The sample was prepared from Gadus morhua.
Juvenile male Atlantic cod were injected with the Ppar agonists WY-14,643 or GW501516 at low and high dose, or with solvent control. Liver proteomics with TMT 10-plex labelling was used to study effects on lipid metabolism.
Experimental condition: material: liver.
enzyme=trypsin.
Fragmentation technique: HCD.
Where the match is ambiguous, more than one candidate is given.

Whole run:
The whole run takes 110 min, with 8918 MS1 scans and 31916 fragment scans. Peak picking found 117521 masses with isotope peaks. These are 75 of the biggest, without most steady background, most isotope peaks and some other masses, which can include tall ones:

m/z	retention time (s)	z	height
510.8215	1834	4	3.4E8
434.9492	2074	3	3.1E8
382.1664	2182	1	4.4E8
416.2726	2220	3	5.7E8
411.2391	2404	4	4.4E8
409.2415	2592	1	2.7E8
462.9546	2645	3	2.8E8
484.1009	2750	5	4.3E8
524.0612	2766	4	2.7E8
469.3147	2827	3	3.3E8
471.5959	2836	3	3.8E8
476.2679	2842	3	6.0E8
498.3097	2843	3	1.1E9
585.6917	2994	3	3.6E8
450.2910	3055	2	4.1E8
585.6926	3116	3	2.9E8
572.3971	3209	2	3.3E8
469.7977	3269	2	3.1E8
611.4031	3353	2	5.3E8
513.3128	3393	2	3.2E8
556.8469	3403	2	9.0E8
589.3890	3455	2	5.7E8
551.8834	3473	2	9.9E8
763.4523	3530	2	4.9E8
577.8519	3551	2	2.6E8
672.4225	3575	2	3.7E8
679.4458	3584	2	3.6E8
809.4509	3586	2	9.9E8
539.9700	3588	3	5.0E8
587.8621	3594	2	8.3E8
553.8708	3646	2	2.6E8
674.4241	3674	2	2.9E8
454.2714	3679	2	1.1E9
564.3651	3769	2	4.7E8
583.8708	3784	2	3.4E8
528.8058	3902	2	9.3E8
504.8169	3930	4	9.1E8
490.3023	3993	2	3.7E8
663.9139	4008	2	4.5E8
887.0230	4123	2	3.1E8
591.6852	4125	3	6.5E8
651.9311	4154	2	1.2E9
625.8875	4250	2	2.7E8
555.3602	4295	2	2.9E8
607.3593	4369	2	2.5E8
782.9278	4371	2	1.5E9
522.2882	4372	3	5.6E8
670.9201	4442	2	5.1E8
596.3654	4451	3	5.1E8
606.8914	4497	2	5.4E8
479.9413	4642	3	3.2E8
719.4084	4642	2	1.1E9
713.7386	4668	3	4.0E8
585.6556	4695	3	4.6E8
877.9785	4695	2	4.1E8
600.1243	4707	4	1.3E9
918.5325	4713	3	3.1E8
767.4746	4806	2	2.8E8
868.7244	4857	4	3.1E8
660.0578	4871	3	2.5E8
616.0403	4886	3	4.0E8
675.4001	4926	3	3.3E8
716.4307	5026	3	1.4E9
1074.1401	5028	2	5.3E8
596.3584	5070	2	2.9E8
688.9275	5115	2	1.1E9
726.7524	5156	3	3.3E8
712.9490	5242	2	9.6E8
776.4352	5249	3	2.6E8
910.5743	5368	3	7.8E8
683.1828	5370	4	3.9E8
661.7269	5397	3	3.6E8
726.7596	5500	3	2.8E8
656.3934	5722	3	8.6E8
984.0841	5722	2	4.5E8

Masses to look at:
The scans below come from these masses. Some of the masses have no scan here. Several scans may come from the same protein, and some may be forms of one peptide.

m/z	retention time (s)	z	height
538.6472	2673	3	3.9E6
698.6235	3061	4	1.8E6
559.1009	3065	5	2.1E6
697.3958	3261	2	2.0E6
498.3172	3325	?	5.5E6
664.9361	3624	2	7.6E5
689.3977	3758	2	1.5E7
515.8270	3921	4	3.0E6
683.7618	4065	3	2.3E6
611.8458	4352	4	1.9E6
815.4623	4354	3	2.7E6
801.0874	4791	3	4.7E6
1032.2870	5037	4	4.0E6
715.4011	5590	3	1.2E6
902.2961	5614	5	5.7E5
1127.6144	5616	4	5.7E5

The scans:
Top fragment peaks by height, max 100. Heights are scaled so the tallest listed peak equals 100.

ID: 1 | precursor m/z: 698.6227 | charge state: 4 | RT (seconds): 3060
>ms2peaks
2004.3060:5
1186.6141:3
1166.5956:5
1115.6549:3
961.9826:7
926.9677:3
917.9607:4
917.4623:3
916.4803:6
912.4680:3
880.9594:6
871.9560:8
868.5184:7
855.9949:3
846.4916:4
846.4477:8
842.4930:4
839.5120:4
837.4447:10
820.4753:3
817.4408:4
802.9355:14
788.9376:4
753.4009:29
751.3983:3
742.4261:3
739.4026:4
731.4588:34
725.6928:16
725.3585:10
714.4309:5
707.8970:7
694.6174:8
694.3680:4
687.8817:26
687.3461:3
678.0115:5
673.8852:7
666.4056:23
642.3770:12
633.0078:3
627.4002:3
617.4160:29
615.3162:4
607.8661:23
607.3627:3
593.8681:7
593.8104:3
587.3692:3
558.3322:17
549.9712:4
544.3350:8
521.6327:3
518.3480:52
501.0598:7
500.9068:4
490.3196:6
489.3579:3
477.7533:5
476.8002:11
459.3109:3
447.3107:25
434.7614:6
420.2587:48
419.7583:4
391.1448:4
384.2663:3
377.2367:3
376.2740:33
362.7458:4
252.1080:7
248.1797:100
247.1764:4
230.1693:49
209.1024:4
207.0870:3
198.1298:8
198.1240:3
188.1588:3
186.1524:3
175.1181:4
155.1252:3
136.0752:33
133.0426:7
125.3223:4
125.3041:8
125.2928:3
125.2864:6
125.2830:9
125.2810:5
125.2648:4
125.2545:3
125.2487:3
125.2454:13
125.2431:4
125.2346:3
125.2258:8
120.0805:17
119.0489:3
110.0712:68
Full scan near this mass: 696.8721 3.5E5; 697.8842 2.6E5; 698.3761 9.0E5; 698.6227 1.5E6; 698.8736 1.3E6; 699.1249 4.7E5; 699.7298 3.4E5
Top hit: [TMT6plex]-K[TMT6plex]HDIYVC[Carbamidomethyl]MVSC[Carbamidomethyl]AHNVAAK[TMT6plex] via the M+1 peak 99%
Protein: Rab GDP dissociation inhibitor (GDI2, A0A8C5A937)
Peaks accounted for: imm H (110.0712), imm C(cam) (133.0426), imm Y (136.0752), int(AH) (209.1024), cleaved tag (230.1693), int(HN) (252.1080), b(2)²⁺ (362.7458), y(1) (376.2740), int(VC[Carbamidomethyl]M) (391.1448), b(3)²⁺ (420.2587), y(6)²⁺ (434.7614), y(2) (447.3107), b(4)²⁺ (476.8002), y(3) (518.3480), b(5)²⁺ (558.3322), y(9)²⁺ (593.8104), b(6)²⁺ (607.8661), y(4) (617.4160), b(13)³⁺ (687.3461), b(7)²⁺ (687.8817), y(5)-NH3 (714.4309), b(14)³⁺ (725.3585), b(14)³⁺ M+1 (725.6928), y(5) (731.4588), b(8)²⁺ (753.4009), b(9)²⁺ (802.9355), b(10)-H2O²⁺ (837.4447), b(3) (839.5120), b(10)²⁺ (846.4477), y(6) (868.5184), b(11)-H2O²⁺ (917.4623), b(11)-NH3²⁺ (917.9607), b(12)²⁺ (961.9826), b(5) (1115.6549), y(9) (1186.6141)

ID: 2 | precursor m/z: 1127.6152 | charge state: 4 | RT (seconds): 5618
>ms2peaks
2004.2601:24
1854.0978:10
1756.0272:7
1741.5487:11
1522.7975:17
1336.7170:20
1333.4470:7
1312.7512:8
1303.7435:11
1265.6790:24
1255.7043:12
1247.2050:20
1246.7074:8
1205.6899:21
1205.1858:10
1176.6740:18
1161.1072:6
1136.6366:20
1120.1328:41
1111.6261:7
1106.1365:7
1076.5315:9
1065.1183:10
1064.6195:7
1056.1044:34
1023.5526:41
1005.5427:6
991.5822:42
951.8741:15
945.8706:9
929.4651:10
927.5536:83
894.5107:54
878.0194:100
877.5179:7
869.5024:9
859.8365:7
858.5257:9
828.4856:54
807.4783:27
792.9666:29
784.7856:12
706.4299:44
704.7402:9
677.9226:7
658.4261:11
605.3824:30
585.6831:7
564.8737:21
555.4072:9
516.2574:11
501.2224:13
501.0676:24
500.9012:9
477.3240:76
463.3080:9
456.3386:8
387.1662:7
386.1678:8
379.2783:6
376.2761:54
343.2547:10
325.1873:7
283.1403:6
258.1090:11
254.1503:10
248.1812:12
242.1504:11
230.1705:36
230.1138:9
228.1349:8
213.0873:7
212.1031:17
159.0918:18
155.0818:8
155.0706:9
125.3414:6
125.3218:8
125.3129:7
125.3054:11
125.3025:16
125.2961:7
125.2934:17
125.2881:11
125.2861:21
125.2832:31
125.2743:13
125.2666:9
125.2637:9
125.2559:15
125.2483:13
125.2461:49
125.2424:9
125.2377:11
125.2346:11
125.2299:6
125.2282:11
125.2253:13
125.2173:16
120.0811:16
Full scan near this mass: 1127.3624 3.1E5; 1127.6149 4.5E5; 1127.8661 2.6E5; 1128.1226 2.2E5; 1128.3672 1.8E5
Top hit: [TMT6plex]-LLVSEK[TMT6plex]PETEAVVQEQLGTLQTMWAELESTTQTK[TMT6plex] via the M+2 peak 98%
Protein: Spectrin beta chain (SPTBN1, A0A8C4ZT52)
Peaks accounted for: imm W (159.0918), int(QT-H2O) (212.1031), int(VQ) (228.1349), int(QT) (230.1138), cleaved tag (230.1705), int(QL) (242.1504), int(QE) (258.1090), b(1) (343.2547), y(1) (376.2761), int(QEQ) (386.1678), int(WAE) (387.1662), b(2) (456.3386), y(2) (477.3240), b(3) (555.4072), b(6)²⁺ (564.8737), y(3) (605.3824), b(8)²⁺ (677.9226), y(4) (706.4299), b(10)²⁺ (792.9666), y(5) (807.4783), b(11)²⁺ (828.4856), b(12)-NH3²⁺ (869.5024), b(12)²⁺ (878.0194), y(6) (894.5107), b(13)²⁺ (927.5536), b(14)²⁺ (991.5822), y(7)-H2O (1005.5427), y(7) (1023.5526), b(15)²⁺ (1056.1044), b(16)-NH3²⁺ (1111.6261), b(16)²⁺ (1120.1328), y(8) (1136.6366), b(17)²⁺ (1176.6740), b(18)²⁺ (1205.1858), b(18)²⁺ M+1 (1205.6899), b(19)-H2O²⁺ (1246.7074), b(19)-NH3²⁺ (1247.2050), b(19)²⁺ (1255.7043), y(9) (1265.6790), b(20)-NH3²⁺ (1303.7435), y(10) (1336.7170), y(11) (1522.7975), b(13) (1854.0978)

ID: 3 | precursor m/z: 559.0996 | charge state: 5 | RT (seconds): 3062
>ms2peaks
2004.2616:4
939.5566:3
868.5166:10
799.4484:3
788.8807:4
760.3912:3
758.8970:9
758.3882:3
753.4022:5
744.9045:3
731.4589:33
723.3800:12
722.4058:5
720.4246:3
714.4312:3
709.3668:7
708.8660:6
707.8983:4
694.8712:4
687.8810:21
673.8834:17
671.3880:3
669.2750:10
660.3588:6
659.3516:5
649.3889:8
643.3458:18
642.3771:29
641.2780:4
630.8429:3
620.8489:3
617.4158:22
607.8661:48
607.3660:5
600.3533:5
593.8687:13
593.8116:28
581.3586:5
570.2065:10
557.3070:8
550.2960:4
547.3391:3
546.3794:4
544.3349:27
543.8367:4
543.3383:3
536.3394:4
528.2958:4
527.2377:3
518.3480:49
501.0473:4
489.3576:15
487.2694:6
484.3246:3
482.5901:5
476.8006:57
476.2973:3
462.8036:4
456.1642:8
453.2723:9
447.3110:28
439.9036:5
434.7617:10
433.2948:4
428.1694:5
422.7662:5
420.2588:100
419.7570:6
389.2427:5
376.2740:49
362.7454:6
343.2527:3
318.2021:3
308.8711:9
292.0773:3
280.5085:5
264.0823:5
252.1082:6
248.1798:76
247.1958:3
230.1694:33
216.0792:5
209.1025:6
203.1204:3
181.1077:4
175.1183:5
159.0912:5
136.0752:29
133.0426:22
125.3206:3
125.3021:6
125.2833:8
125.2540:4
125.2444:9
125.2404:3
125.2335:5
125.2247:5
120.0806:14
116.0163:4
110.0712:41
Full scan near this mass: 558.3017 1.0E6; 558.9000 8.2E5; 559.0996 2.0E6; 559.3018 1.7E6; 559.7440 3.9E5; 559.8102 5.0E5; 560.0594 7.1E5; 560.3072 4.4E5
Top hit: [TMT6plex]-K[TMT6plex]HDIYVC[Carbamidomethyl]MVSC[Carbamidomethyl]AHNVAAK[TMT6plex] via the M+1 peak 90%
Protein: Rab GDP dissociation inhibitor (GDI2, A0A8C5A937)
Peaks accounted for: imm H (110.0712), imm C(cam) (133.0426), imm Y (136.0752), int(AH-CO) (181.1077), int(AH) (209.1025), cleaved tag (230.1694), int(HN) (252.1082), int(C[Carbamidomethyl]M-CO) (264.0823), b(3)³⁺ (280.5085), int(C[Carbamidomethyl]M) (292.0773), b(4)³⁺ (318.2021), b(2)²⁺ (362.7454), y(1) (376.2740), b(3)²⁺ (420.2588), y(6)²⁺ (434.7617), y(2) (447.3110), int(SC[Carbamidomethyl]AH) (456.1642), b(4)²⁺ (476.8006), y(3) (518.3480), y(8)²⁺ (550.2960), y(9)²⁺ (593.8116), b(6)²⁺ (607.8661), y(4) (617.4158), y(10)²⁺ (643.3458), b(7)²⁺ (687.8810), y(11)²⁺ (708.8660), y(11)²⁺ M+1 (709.3668), y(5)-NH3 (714.4312), y(5) (731.4589), b(8)²⁺ (753.4022), b(15)³⁺ (758.3882), y(12)²⁺ (788.8807), y(6) (868.5166), y(7) (939.5566)

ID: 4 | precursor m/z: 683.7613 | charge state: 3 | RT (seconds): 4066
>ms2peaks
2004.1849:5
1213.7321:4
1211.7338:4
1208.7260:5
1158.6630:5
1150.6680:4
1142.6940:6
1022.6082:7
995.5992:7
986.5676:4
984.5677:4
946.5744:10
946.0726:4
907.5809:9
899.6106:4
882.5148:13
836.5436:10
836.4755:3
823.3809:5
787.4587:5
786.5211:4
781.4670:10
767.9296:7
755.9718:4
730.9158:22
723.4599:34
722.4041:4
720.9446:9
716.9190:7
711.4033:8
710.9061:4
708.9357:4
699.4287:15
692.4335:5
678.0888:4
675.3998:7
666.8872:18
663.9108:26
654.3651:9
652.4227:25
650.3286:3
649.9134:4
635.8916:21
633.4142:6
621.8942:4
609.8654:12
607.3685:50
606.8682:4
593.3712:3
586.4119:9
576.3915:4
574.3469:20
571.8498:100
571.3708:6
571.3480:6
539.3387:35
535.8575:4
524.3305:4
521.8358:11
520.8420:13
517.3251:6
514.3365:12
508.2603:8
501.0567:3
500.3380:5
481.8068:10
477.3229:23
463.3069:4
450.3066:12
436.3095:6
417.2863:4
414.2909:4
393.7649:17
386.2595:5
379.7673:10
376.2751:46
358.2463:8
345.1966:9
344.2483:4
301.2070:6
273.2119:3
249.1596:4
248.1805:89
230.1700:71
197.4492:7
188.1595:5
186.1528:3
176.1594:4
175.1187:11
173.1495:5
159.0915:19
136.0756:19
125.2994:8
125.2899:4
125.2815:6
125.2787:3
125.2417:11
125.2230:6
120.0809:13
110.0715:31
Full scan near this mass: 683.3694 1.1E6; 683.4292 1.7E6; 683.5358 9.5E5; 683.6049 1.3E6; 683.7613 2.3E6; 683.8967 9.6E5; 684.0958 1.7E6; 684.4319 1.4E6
Top hit: [TMT6plex]-K[TMT6plex]QALQDALALYK[TMT6plex] 99%
Protein: Spectrin beta chain (SPTBN1, A0A8C4ZT52)
Peaks accounted for: imm Y (136.0756), cleaved tag (230.1700), b(2)²⁺ (358.2463), y(1) (376.2751), b(3)²⁺ (393.7649), b(4)²⁺ (450.3066), b(5)²⁺ (514.3365), y(2) (539.3387), b(6)²⁺ (571.8498), b(7)²⁺ (607.3685), y(3) (652.4227), b(8)²⁺ (663.9108), parent-NH3³⁺ (678.0888), b(9)²⁺ (699.4287), y(4) (723.4599), b(10)²⁺ (755.9718), b(3) (786.5211), y(5) (836.5436), b(4) (899.6106), y(6) (907.5809), y(7) (1022.6082), b(6) (1142.6940), y(8) (1150.6680), b(7) (1213.7321)

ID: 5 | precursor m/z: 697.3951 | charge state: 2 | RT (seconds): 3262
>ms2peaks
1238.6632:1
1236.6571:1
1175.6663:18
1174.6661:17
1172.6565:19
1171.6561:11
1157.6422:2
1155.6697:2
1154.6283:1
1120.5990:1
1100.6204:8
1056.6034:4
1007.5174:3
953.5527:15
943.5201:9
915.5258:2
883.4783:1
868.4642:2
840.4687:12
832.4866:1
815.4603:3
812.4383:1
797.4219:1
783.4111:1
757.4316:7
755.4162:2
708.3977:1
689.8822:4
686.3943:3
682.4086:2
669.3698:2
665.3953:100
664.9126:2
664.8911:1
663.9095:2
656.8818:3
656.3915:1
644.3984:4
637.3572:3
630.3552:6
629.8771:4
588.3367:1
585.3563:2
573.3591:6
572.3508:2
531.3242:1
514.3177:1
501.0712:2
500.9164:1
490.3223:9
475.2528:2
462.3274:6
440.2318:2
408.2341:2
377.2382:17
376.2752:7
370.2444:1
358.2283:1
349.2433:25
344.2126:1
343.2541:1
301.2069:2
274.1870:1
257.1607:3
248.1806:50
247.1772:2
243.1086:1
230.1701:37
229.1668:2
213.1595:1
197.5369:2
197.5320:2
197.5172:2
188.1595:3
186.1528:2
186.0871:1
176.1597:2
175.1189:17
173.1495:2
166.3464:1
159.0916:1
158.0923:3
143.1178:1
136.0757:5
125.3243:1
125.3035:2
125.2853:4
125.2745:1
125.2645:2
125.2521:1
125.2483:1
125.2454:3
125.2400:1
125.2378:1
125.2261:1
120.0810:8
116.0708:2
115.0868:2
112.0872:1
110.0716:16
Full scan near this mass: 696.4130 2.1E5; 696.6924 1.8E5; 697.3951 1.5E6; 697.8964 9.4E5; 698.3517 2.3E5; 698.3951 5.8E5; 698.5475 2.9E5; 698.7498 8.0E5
Top hit: [TMT6plex]-FLM[Oxidation]ANGQLVR 99%
Protein: Rab GDP dissociation inhibitor (GDI2, A0A8C5A937)
Peaks accounted for: imm R-NH3 (112.0872), imm F (120.0810), y(1)-NH3 (158.0923), y(1) (175.1189), cleaved tag (230.1701), int(ANG) (243.1086), y(2)-NH3 (257.1607), y(2) (274.1870), a(1) (349.2433), y(3)-NH3 (370.2444), b(1) (377.2382), a(2) (462.3274), b(2) (490.3223), y(5) (572.3508), b(3)-CH4SO (573.3591), b(3) (637.3572), b(4)-CH4SO (644.3984), parent-CH4SO²⁺ (665.3953), y(6)-NH3 (669.3698), y(6) (686.3943), b(4) (708.3977), y(7) (757.4316), b(6)-CH4SO (815.4603), y(8)-CH4SO (840.4687), b(7)-CH4SO (943.5201), y(9)-CH4SO (953.5527), b(7) (1007.5174), b(8)-CH4SO (1056.6034), b(8) (1120.5990), b(9)-CH4SO (1155.6697)

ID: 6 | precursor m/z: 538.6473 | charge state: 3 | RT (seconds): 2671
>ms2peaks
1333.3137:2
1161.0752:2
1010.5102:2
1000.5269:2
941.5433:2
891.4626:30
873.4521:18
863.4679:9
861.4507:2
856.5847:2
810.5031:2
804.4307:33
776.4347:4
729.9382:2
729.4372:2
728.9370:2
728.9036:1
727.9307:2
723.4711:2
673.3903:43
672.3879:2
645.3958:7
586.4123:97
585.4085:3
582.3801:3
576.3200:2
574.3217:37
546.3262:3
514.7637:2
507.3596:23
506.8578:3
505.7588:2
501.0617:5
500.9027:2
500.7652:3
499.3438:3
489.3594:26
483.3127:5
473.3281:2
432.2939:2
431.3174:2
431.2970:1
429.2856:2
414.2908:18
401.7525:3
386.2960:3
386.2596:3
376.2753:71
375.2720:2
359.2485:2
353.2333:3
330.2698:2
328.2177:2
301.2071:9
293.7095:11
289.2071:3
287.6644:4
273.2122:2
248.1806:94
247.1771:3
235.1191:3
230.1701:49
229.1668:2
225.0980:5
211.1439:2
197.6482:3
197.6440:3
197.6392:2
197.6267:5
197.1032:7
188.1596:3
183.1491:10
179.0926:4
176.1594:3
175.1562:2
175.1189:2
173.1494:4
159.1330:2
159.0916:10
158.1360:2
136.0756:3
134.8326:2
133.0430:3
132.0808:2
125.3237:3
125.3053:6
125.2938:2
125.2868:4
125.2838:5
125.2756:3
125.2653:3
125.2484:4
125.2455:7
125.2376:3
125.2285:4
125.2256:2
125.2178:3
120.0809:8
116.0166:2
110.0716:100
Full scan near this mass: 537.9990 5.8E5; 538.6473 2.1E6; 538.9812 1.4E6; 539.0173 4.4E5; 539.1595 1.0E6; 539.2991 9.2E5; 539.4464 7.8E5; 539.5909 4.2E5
Top hit: [TMT6plex]-AIC[Carbamidomethyl]VMSHPIK[TMT6plex] 99%
Protein: Rab GDP dissociation inhibitor (GDI2, A0A8C5A937)
Peaks accounted for: imm H (110.0716), imm C(cam) (133.0430), int(PI-CO) (183.1491), int(SH-CO) (197.1032), int(PI) (211.1439), int(SH) (225.0980), cleaved tag (230.1701), int(HP) (235.1191), a(1) (273.2122), y(3)²⁺ (293.7095), b(1) (301.2071), y(1)-NH3 (359.2485), y(1) (376.2753), a(2) (386.2960), b(2) (414.2908), y(2) (489.3594), b(7)-H2O²⁺ (505.7588), b(7)²⁺ (514.7637), a(3) (546.3262), b(3) (574.3217), y(3) (586.4123), a(4) (645.3958), b(4) (673.3903), y(4) (723.4711), a(5) (776.4347), b(5) (804.4307), y(5) (810.5031), a(6) (863.4679), b(6)-H2O (873.4521), b(6) (891.4626), y(6) (941.5433), b(7)-H2O (1010.5102)

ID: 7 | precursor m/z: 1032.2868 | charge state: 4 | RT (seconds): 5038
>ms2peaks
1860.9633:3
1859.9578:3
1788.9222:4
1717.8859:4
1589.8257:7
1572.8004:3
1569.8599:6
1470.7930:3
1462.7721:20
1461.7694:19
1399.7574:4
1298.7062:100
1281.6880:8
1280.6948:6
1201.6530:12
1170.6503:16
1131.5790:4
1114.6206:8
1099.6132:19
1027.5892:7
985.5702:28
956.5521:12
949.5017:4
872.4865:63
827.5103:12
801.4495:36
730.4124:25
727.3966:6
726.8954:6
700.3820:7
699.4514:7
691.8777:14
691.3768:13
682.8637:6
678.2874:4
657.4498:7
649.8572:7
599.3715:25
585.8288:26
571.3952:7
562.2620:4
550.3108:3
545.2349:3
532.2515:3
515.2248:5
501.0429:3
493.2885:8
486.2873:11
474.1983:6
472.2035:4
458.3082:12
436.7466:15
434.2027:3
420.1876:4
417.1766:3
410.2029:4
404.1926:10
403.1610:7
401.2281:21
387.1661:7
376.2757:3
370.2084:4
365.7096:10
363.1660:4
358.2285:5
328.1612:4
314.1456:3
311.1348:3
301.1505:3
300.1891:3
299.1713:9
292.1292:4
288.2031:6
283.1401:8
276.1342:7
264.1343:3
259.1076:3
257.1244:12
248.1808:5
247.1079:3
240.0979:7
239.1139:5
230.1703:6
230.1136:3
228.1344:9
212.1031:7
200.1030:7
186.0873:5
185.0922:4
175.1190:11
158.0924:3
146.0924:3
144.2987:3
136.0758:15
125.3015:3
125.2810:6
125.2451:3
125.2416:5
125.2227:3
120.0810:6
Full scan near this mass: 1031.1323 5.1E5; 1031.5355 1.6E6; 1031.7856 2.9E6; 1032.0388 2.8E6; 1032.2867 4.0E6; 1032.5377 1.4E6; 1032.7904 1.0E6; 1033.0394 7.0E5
Top hit: [TMT6plex]-QQIMAALNAQTAVQFQQYAAQQYPSSAEQQLGLIR via the M+3 peak 85%
Protein: Acyl-CoA binding domain containing 3 (ACBD3, A0A8C4ZLS6)
Peaks accounted for: imm F (120.0810), imm Y (136.0758), y(1)-NH3 (158.0924), y(1) (175.1190), int(PS) (185.0922), int(NA) (186.0873), int(AQ) (200.1030), int(QT-H2O) (212.1031), int(LN) (228.1344), int(QT) (230.1136), cleaved tag (230.1703), int(QQ) (257.1244), int(QY-CO) (264.1343), int(QF) (276.1342), int(AQT-H2O) (283.1401), y(2) (288.2031), int(QY) (292.1292), int(ALN) (299.1713), int(AQT) (301.1505), int(NAQ) (314.1456), int(AQQ) (328.1612), b(1) (358.2285), int(QYA) (363.1660), int(QQL) (370.2084), int(QFQ) (404.1926), int(QQY) (420.1876), int(QYAA) (434.2027), y(4) (458.3082), int(PSSAE) (472.2035), b(2) (486.2873), int(QFQQ) (532.2515), y(5) (571.3952), b(3) (599.3715), y(12)²⁺ (649.8572), y(6) (699.4514), b(4) (730.4124), b(5) (801.4495), y(7) (827.5103), b(6) (872.4865), y(8) (956.5521), b(7) (985.5702), y(9) (1027.5892), b(8) (1099.6132), y(10) (1114.6206), b(9) (1170.6503), y(11) (1201.6530), b(10)-H2O (1280.6948), b(10)-NH3 (1281.6880), b(10) (1298.7062), b(11) (1399.7574), y(13) (1461.7694), y(13) M+1 (1462.7721), b(12) (1470.7930), b(13) (1569.8599), y(14)-NH3 (1572.8004), y(14) (1589.8257), y(15) (1717.8859), y(16) (1788.9222), y(17) (1859.9578), y(17) M+1 (1860.9633)

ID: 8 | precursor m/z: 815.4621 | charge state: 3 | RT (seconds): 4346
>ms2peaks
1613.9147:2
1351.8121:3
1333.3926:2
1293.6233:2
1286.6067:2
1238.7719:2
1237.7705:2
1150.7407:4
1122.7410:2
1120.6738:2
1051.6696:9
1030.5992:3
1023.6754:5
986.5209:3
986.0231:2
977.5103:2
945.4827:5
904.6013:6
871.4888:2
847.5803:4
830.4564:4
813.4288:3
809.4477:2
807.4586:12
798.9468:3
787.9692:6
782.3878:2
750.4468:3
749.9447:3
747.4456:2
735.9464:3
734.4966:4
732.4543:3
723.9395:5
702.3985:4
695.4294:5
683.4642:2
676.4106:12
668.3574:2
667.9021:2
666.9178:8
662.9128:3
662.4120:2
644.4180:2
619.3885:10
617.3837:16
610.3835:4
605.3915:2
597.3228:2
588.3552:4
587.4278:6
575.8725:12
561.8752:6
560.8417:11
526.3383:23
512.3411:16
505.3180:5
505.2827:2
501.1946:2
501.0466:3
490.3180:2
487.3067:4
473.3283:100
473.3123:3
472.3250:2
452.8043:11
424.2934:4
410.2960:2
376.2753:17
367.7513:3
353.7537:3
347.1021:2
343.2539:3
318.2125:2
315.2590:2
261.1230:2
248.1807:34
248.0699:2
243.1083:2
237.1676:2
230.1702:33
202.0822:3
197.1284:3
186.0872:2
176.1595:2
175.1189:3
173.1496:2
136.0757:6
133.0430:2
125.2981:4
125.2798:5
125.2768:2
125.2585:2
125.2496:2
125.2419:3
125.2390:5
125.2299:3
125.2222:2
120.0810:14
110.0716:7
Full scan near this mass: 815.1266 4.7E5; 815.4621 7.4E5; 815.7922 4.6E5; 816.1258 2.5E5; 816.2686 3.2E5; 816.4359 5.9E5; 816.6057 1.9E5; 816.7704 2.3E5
Top hit: [TMT6plex]-K[TMT6plex]FLGFVSNFDQNDPK[TMT6plex] via the M+1 peak 99%
Protein: Rab GDP dissociation inhibitor (GDI2, A0A8C5A937)
Peaks accounted for: imm F (120.0810), int(SN) (202.0822), cleaved tag (230.1702), y(2)²⁺ (237.1676), int(QN) (243.1083), b(2)²⁺ (367.7513), y(1) (376.2753), b(3)²⁺ (424.2934), b(4)²⁺ (452.8043), y(2) (473.3283), b(5)²⁺ (526.3383), b(6)²⁺ (575.8725), b(1) (587.4278), y(3) (588.3552), b(7)-H2O²⁺ (610.3835), b(7)²⁺ (619.3885), b(8)-NH3²⁺ (667.9021), b(8)²⁺ (676.4106), y(4) (702.3985), b(2) (734.4966), b(9)²⁺ (749.9447), b(9)²⁺ M+1 (750.4468), b(10)-NH3²⁺ (798.9468), b(10)²⁺ (807.4586), parent-NH3³⁺ (809.4477), y(5)-NH3 (813.4288), y(5) (830.4564), b(3) (847.5803), b(11)²⁺ (871.4888), b(4) (904.6013), y(6) (945.4827), b(13)-NH3²⁺ (977.5103), b(13)²⁺ (986.0231), b(13)²⁺ M+1 (986.5209), a(5) (1023.6754), b(5) (1051.6696), a(6) (1122.7410), b(6) (1150.7407), b(7) (1237.7705), b(7) M+1 (1238.7719), y(9) (1293.6233), b(8) (1351.8121), b(10) (1613.9147)

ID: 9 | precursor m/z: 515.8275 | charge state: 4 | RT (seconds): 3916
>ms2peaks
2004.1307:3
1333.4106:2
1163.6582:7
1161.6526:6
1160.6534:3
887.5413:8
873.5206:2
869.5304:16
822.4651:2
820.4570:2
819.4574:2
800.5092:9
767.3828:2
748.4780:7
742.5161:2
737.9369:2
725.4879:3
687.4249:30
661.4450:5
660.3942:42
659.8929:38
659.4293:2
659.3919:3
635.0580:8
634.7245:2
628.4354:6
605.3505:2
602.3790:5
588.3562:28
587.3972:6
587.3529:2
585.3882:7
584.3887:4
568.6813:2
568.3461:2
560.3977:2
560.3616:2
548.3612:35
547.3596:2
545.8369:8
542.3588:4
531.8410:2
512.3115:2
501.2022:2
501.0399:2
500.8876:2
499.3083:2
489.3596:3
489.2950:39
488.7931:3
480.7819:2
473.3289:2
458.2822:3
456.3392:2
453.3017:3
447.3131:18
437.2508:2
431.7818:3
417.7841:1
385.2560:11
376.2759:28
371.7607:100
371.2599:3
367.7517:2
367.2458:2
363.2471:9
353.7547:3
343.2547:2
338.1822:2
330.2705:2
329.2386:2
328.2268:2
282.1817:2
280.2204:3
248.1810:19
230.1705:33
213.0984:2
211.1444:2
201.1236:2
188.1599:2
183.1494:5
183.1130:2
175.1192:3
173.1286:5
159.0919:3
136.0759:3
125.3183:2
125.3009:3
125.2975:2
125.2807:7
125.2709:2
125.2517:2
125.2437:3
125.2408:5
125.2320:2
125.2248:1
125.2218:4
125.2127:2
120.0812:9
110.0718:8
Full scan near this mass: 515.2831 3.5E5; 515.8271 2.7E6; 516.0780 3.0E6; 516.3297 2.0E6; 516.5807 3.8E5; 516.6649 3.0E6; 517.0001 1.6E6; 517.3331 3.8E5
Top hit: [TMT6plex]-K[TMT6plex]FQDLLDPLRK[TMT6plex] 98%
Protein: Spectrin beta chain (SPTBN1, A0A8C4ZT52)
Peaks accounted for: imm F (120.0812), cleaved tag (230.1705), y(4)-NH3²⁺ (363.2471), int(PLR) (367.2458), b(2)²⁺ (367.7517), y(4)²⁺ (371.7607), y(1) (376.2759), b(3)²⁺ (431.7818), b(4)-NH3²⁺ (480.7819), b(4)²⁺ (489.2950), y(7)²⁺ (542.3588), b(5)²⁺ (545.8369), b(6)²⁺ (602.3790), y(3)-NH3 (628.4354), b(7)²⁺ (659.8929), b(7)²⁺ M+1 (660.3942), y(4)-NH3 (725.4879), y(4) (742.5161)
Likely co-fragmented peptide: [TMT6plex]-VSTAVLSITAK[TMT6plex], charge 3, m/z 516.66; its peaks: y(2) (447.3131), y(3) (548.3612), b(4) (588.3562), y(4) (661.4450), b(5) (687.4249), y(5) (748.4780), b(6) (800.5092), b(7) (887.5413)

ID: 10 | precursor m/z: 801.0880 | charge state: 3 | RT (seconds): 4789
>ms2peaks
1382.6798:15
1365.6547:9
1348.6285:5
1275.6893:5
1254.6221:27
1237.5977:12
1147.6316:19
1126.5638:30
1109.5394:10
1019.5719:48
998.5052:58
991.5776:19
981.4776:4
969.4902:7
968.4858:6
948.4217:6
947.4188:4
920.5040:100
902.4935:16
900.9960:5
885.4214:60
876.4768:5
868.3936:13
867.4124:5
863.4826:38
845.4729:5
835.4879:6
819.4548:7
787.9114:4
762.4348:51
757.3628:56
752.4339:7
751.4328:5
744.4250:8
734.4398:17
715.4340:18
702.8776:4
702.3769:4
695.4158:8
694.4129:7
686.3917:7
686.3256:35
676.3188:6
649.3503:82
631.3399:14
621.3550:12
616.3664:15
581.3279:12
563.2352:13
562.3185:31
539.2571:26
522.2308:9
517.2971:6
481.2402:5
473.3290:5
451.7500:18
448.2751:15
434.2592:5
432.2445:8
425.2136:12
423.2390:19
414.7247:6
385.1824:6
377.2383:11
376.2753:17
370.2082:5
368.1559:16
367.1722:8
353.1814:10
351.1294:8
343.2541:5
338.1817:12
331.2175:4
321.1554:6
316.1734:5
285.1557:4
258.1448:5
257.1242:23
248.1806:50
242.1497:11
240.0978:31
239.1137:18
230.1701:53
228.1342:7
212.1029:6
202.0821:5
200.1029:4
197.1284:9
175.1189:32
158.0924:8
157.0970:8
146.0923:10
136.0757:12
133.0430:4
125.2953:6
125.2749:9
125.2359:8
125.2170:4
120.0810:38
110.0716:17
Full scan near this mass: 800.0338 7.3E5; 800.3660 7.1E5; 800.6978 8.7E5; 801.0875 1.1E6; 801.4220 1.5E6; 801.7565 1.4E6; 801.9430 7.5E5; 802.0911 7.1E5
Top hit: [TMT6plex]-FANSLTGVQQQLQAFNSYR 99%
Protein: Spectrin beta chain (SPTBN1, A0A8C4ZT52)
Peaks accounted for: imm F (120.0810), imm Y (136.0757), int(GV) (157.0970), y(1)-NH3 (158.0924), y(1) (175.1189), int(QA) (200.1029), int(NS) (202.0821), int(VQ) (228.1342), cleaved tag (230.1701), int(QL) (242.1497), int(QQ) (257.1242), int(TGV) (258.1448), int(GVQ) (285.1557), y(2)-NH3 (321.1554), y(2) (338.1817), int(QQL) (370.2082), b(1) (377.2383), int(QQQ) (385.1824), y(3) (425.2136), b(2) (448.2751), y(4)-NH3 (522.2308), y(4) (539.2571), b(3) (562.3185), a(4) (621.3550), b(4)-H2O (631.3399), b(4) (649.3503), y(5) (686.3256), a(5) (734.4398), b(5)-H2O (744.4250), y(6) (757.3628), b(5) (762.4348), a(6) (835.4879), b(6)-H2O (845.4729), b(6) (863.4826), y(7)-H2O (867.4124), y(7)-NH3 (868.3936), y(7) (885.4214), b(7)-H2O (902.4935), b(7) (920.5040), y(17)-H2O²⁺ (968.4858), y(8)-NH3 (981.4776), a(8) (991.5776), y(8) (998.5052), b(8) (1019.5719), y(9)-NH3 (1109.5394), y(9) (1126.5638), b(9) (1147.6316), y(10)-NH3 (1237.5977), y(10) (1254.6221), b(10) (1275.6893), y(11)-NH3 (1365.6547), y(11) (1382.6798)

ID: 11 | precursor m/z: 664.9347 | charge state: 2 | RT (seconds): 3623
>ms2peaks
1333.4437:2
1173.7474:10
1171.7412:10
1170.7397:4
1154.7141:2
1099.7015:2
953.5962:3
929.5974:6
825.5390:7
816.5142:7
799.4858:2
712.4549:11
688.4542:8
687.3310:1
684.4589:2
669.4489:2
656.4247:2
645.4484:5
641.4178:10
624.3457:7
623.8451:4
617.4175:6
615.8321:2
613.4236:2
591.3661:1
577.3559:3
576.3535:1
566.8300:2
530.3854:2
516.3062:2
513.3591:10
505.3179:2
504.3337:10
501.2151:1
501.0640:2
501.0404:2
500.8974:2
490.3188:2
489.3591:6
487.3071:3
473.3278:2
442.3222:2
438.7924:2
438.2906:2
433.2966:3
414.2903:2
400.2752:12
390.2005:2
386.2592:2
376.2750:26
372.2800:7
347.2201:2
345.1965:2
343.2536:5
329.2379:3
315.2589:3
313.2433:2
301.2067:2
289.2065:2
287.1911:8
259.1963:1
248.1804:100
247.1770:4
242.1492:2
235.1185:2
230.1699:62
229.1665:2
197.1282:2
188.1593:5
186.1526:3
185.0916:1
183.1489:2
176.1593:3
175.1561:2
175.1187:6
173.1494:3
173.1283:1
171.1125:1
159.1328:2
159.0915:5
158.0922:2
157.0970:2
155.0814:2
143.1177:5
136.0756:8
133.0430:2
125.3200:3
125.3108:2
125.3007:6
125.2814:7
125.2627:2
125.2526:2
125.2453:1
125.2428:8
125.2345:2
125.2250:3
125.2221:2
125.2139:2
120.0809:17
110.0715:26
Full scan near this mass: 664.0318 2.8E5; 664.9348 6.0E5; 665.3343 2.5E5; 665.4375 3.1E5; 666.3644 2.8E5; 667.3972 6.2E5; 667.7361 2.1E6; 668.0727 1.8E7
Top hit: [TMT6plex]-GILQAIQK[TMT6plex] 99%
Protein: Reticulon (LOC115559652, A0A8C5CX18)
Peaks accounted for: cleaved tag (230.1699), a(1) (259.1963), b(1) (287.1911), a(2) (372.2800), y(1) (376.2750), b(2) (400.2752), y(2)-NH3 (487.3071), y(2) (504.3337), b(3) (513.3591), a(4) (613.4236), y(3) (617.4175), b(4) (641.4178), parent-NH3²⁺ (656.4247), a(5) (684.4589), y(4) (688.4542), b(5) (712.4549), y(5)-NH3 (799.4858), y(5) (816.5142), b(6) (825.5390), y(6) (929.5974), b(7) (953.5962)

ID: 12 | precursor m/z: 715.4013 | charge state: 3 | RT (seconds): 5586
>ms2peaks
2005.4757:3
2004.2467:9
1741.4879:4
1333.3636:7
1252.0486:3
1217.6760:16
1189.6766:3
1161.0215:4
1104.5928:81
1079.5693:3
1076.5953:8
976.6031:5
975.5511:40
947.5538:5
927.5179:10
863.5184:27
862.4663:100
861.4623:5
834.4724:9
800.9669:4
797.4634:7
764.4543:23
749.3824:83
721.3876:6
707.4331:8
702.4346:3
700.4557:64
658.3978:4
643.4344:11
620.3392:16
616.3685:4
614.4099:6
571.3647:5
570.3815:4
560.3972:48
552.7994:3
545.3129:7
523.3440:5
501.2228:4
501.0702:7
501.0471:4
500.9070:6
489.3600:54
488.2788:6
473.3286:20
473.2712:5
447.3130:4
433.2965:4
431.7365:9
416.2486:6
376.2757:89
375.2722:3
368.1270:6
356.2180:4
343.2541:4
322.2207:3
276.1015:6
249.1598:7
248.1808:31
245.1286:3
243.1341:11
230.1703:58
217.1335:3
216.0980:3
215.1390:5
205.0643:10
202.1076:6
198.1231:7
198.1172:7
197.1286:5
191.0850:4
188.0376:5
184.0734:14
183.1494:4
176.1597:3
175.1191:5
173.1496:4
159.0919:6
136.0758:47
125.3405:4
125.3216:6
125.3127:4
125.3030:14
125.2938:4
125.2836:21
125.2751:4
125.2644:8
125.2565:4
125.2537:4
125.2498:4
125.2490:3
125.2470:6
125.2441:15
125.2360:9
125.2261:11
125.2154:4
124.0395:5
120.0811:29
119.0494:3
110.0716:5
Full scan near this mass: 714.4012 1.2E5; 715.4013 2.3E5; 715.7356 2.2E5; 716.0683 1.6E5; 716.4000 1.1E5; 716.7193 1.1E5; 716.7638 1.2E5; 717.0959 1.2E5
Top hit: [TMT6plex]-WGFELLELYGM[Oxidation]ALK[TMT6plex] 99%
Protein: Acyl-CoA binding domain containing 3 (ACBD3, A0A8C4ZLS6)
Peaks accounted for: imm F (120.0811), imm Y (136.0758), imm W (159.0919), int(GM[Oxidation]) (205.0643), int(EL-CO) (215.1390), cleaved tag (230.1703), int(EL) (243.1341), int(GM[Oxidation]A) (276.1015), int(ELL) (356.2180), int(YGM[Oxidation]) (368.1270), y(1) (376.2757), b(1) (416.2486), b(2) (473.2712), y(2) (489.3600), y(3) (560.3972), b(3) (620.3392), y(4)-CH4SO (643.4344), y(5)-CH4SO (700.4557), y(4) (707.4331), a(4) (721.3876), b(4) (749.3824), y(5) (764.4543), a(5) (834.4724), b(5) (862.4663), y(6)-CH4SO (863.5184), y(6) (927.5179), a(6) (947.5538), b(6) (975.5511), y(7)-CH4SO (976.6031), a(7) (1076.5953), b(7) (1104.5928), a(8) (1189.6766), b(8) (1217.6760)

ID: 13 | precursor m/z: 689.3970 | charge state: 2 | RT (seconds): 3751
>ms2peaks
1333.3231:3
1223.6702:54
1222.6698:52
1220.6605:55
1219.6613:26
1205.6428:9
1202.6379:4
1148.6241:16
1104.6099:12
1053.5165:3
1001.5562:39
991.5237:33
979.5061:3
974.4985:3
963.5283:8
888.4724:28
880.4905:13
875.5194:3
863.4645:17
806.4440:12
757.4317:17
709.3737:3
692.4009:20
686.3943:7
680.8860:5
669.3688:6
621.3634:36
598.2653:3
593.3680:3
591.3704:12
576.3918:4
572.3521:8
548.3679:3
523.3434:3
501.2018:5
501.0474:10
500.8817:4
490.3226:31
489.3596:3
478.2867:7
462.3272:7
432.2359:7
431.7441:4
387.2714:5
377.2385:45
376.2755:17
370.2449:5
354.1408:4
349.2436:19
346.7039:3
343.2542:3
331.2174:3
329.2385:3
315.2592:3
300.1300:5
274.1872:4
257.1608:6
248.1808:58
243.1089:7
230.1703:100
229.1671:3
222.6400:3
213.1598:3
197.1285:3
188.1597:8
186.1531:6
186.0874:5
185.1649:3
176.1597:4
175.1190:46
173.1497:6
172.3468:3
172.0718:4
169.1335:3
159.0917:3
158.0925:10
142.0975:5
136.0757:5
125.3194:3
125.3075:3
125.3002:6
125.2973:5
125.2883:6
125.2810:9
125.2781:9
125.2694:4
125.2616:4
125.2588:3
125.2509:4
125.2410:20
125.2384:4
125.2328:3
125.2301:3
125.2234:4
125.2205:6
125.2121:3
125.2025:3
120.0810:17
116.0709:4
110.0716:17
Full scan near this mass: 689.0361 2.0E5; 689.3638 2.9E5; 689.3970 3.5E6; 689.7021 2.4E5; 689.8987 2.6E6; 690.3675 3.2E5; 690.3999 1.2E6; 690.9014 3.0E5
Relative to scan 5, the neutral mass is about 16.00 Da lighter. Shared peaks include scan 5's b(1), b(2), y(1), y(2), y(5), y(6) and y(7). Shifted by that mass: that scan's b(3) to 621.3634, b(4) to 692.4009, b(7) to 991.5237, b(8) to 1104.6099.
Top hit: [TMT6plex]-FLMANGQLVR 99%
Protein: Rab GDP dissociation inhibitor (GDI2, A0A8C5A937)
Peaks accounted for: imm F (120.0810), y(1)-NH3 (158.0925), y(1) (175.1190), cleaved tag (230.1703), int(ANG) (243.1089), y(2)-NH3 (257.1608), y(2) (274.1872), int(NGQ) (300.1300), a(1) (349.2436), y(3)-NH3 (370.2449), b(1) (377.2385), y(3) (387.2714), a(2) (462.3272), b(2) (490.3226), y(5) (572.3521), a(3) (593.3680), b(3) (621.3634), y(6)-NH3 (669.3688), parent-NH3²⁺ (680.8860), y(6) (686.3943), b(4) (692.4009), y(7) (757.4317), b(5) (806.4440), b(6) (863.4645), y(8) (888.4724), a(7) (963.5283), b(7)-NH3 (974.4985), b(7) (991.5237), y(9) (1001.5562), b(8) (1104.6099)

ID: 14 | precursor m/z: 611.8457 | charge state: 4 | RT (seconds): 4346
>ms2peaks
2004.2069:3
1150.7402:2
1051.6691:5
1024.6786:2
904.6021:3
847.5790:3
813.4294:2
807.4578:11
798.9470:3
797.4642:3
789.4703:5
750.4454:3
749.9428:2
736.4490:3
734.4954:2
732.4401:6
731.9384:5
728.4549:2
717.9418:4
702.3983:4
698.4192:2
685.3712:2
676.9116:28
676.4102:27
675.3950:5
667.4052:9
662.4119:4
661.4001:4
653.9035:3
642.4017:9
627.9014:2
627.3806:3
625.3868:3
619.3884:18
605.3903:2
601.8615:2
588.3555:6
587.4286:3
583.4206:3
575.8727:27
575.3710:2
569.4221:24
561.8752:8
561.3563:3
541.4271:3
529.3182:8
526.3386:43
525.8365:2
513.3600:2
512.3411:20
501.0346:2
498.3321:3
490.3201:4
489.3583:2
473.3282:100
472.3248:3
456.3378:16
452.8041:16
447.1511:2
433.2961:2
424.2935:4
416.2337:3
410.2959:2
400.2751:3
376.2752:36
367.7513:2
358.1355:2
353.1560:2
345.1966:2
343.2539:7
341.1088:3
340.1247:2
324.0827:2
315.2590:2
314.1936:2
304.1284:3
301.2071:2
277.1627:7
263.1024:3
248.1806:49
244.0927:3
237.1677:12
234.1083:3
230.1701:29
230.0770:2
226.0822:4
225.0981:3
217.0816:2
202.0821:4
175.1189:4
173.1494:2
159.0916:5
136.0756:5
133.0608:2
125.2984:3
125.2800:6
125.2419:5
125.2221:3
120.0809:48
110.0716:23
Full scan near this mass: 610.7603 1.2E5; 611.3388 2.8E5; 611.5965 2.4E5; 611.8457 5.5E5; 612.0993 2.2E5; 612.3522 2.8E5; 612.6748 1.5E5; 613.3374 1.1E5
Top hit: [TMT6plex]-K[TMT6plex]FLGFVSNFDQNDPK[TMT6plex] via the M+1 peak 99%
Protein: Rab GDP dissociation inhibitor (GDI2, A0A8C5A937)
Peaks accounted for: imm F (120.0809), int(SN) (202.0821), int(ND) (230.0770), cleaved tag (230.1701), y(2)²⁺ (237.1677), int(DQ) (244.0927), int(FD) (263.1024), int(DQN) (358.1355), b(2)²⁺ (367.7513), y(1) (376.2752), b(3)²⁺ (424.2935), b(4)²⁺ (452.8041), y(2) (473.3282), b(5)²⁺ (526.3386), b(6)²⁺ (575.8727), b(1) (587.4286), y(3) (588.3555), b(7)²⁺ (619.3884), b(8)-H2O²⁺ (667.4052), b(8)²⁺ (676.4102), b(8)²⁺ M+1 (676.9116), y(4)-NH3 (685.3712), y(4) (702.3983), b(2) (734.4954), b(9)²⁺ (749.9428), b(9)²⁺ M+1 (750.4454), b(10)-NH3²⁺ (798.9470), b(10)²⁺ (807.4578), y(5)-NH3 (813.4294), b(3) (847.5790), b(4) (904.6021), b(5) (1051.6691), b(6) (1150.7402)

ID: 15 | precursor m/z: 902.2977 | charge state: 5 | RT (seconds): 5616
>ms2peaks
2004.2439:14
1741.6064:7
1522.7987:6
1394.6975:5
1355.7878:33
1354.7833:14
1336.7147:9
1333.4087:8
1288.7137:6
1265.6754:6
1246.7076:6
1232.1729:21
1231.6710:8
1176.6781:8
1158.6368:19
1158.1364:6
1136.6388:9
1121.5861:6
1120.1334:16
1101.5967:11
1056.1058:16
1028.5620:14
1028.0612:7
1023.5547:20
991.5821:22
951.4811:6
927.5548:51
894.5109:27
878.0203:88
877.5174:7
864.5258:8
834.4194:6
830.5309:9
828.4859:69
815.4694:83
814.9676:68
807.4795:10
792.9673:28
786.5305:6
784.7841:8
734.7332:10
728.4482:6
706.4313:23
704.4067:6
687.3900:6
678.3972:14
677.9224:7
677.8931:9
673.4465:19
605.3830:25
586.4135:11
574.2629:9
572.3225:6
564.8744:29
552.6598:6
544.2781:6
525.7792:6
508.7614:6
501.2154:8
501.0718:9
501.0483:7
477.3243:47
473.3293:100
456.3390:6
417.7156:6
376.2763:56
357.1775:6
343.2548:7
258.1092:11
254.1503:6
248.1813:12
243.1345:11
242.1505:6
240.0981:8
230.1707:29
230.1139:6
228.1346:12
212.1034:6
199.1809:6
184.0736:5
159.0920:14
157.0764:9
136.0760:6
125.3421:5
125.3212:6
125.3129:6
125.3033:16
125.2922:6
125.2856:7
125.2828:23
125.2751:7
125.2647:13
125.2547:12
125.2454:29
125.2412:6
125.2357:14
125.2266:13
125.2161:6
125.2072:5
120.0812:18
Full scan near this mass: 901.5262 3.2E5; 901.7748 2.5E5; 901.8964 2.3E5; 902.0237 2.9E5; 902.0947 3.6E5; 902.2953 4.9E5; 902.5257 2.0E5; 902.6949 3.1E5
Top hit: [TMT6plex]-LLVSEK[TMT6plex]PETEAVVQEQLGTLQTMWAELESTTQTK[TMT6plex] via the M+2 peak 98%
Protein: Spectrin beta chain (SPTBN1, A0A8C4ZT52)
Peaks accounted for: imm W (159.0920), cleaved tag (230.1707), b(1) (343.2548), int(VQE) (357.1775), y(1) (376.2763), b(2) (456.3390), y(2) (477.3243), b(6)²⁺ (564.8744), y(3) (605.3830), b(8)²⁺ (677.9224), y(4) (706.4313), b(9)²⁺ (728.4482), b(10)²⁺ (792.9673), y(5) (807.4795), b(11)²⁺ (828.4859), b(12)²⁺ (878.0203), y(6) (894.5109), b(13)²⁺ (927.5548), b(14)²⁺ (991.5821), y(7) (1023.5547), b(15)²⁺ (1056.1058), b(16)²⁺ (1120.1334), y(8) (1136.6388), b(17)²⁺ (1176.6781), b(19)-H2O²⁺ (1246.7076), y(9) (1265.6754), y(10) (1336.7147), y(11) (1522.7987)

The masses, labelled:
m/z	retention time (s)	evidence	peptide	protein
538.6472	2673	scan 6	[TMT6plex]-AIC[Carbamidomethyl]VMSHPIK[TMT6plex]	GDI2
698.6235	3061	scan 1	[TMT6plex]-K[TMT6plex]HDIYVC[Carbamidomethyl]MVSC[Carbamidomethyl]AHNVAAK[TMT6plex] via the M+1 peak	GDI2
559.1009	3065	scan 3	[TMT6plex]-K[TMT6plex]HDIYVC[Carbamidomethyl]MVSC[Carbamidomethyl]AHNVAAK[TMT6plex] via the M+1 peak	GDI2
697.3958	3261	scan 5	[TMT6plex]-FLM[Oxidation]ANGQLVR	GDI2
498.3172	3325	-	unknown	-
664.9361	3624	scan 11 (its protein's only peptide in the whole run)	[TMT6plex]-GILQAIQK[TMT6plex]	Reticulon (A0A8C5CX18) (rests on one peptide)
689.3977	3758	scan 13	[TMT6plex]-FLMANGQLVR	GDI2
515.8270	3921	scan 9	[TMT6plex]-K[TMT6plex]FQDLLDPLRK[TMT6plex]	SPTBN1
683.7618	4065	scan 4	[TMT6plex]-K[TMT6plex]QALQDALALYK[TMT6plex]	SPTBN1
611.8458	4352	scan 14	[TMT6plex]-K[TMT6plex]FLGFVSNFDQNDPK[TMT6plex] via the M+1 peak	GDI2
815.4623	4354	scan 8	[TMT6plex]-K[TMT6plex]FLGFVSNFDQNDPK[TMT6plex] via the M+1 peak	GDI2
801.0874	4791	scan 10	[TMT6plex]-FANSLTGVQQQLQAFNSYR	SPTBN1
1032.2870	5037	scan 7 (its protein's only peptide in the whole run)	[TMT6plex]-QQIMAALNAQTAVQFQQYAAQQYPSSAEQQLGLIR via the M+3 peak	ACBD3 (rests on one peptide)
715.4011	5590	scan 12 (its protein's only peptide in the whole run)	[TMT6plex]-WGFELLELYGM[Oxidation]ALK[TMT6plex]	ACBD3 (rests on one peptide)
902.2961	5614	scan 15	[TMT6plex]-LLVSEK[TMT6plex]PETEAVVQEQLGTLQTMWAELESTTQTK[TMT6plex] via the M+2 peak	SPTBN1
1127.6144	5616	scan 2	[TMT6plex]-LLVSEK[TMT6plex]PETEAVVQEQLGTLQTMWAELESTTQTK[TMT6plex] via the M+2 peak	SPTBN1

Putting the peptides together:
- Scans 1, 3, 5, 6, 8, 13 and 14: 4 peptides of Rab GDP dissociation inhibitor (GDI2, A0A8C5A937). These scans cover residues 80-89, 142-156, 300-309 and 329-346 of its 446 residues.
- Scans 2, 4, 9, 10 and 15: 4 peptides of Spectrin beta chain (SPTBN1, A0A8C4ZT52). These scans cover residues 331-349, 843-854, 1340-1373 and 1467-1477 of its 2345 residues.
- Scans 7 and 12: 2 peptides of Acyl-CoA binding domain containing 3 (ACBD3, A0A8C4ZLS6). These scans cover residues 75-88 and 240-274 of its 518 residues.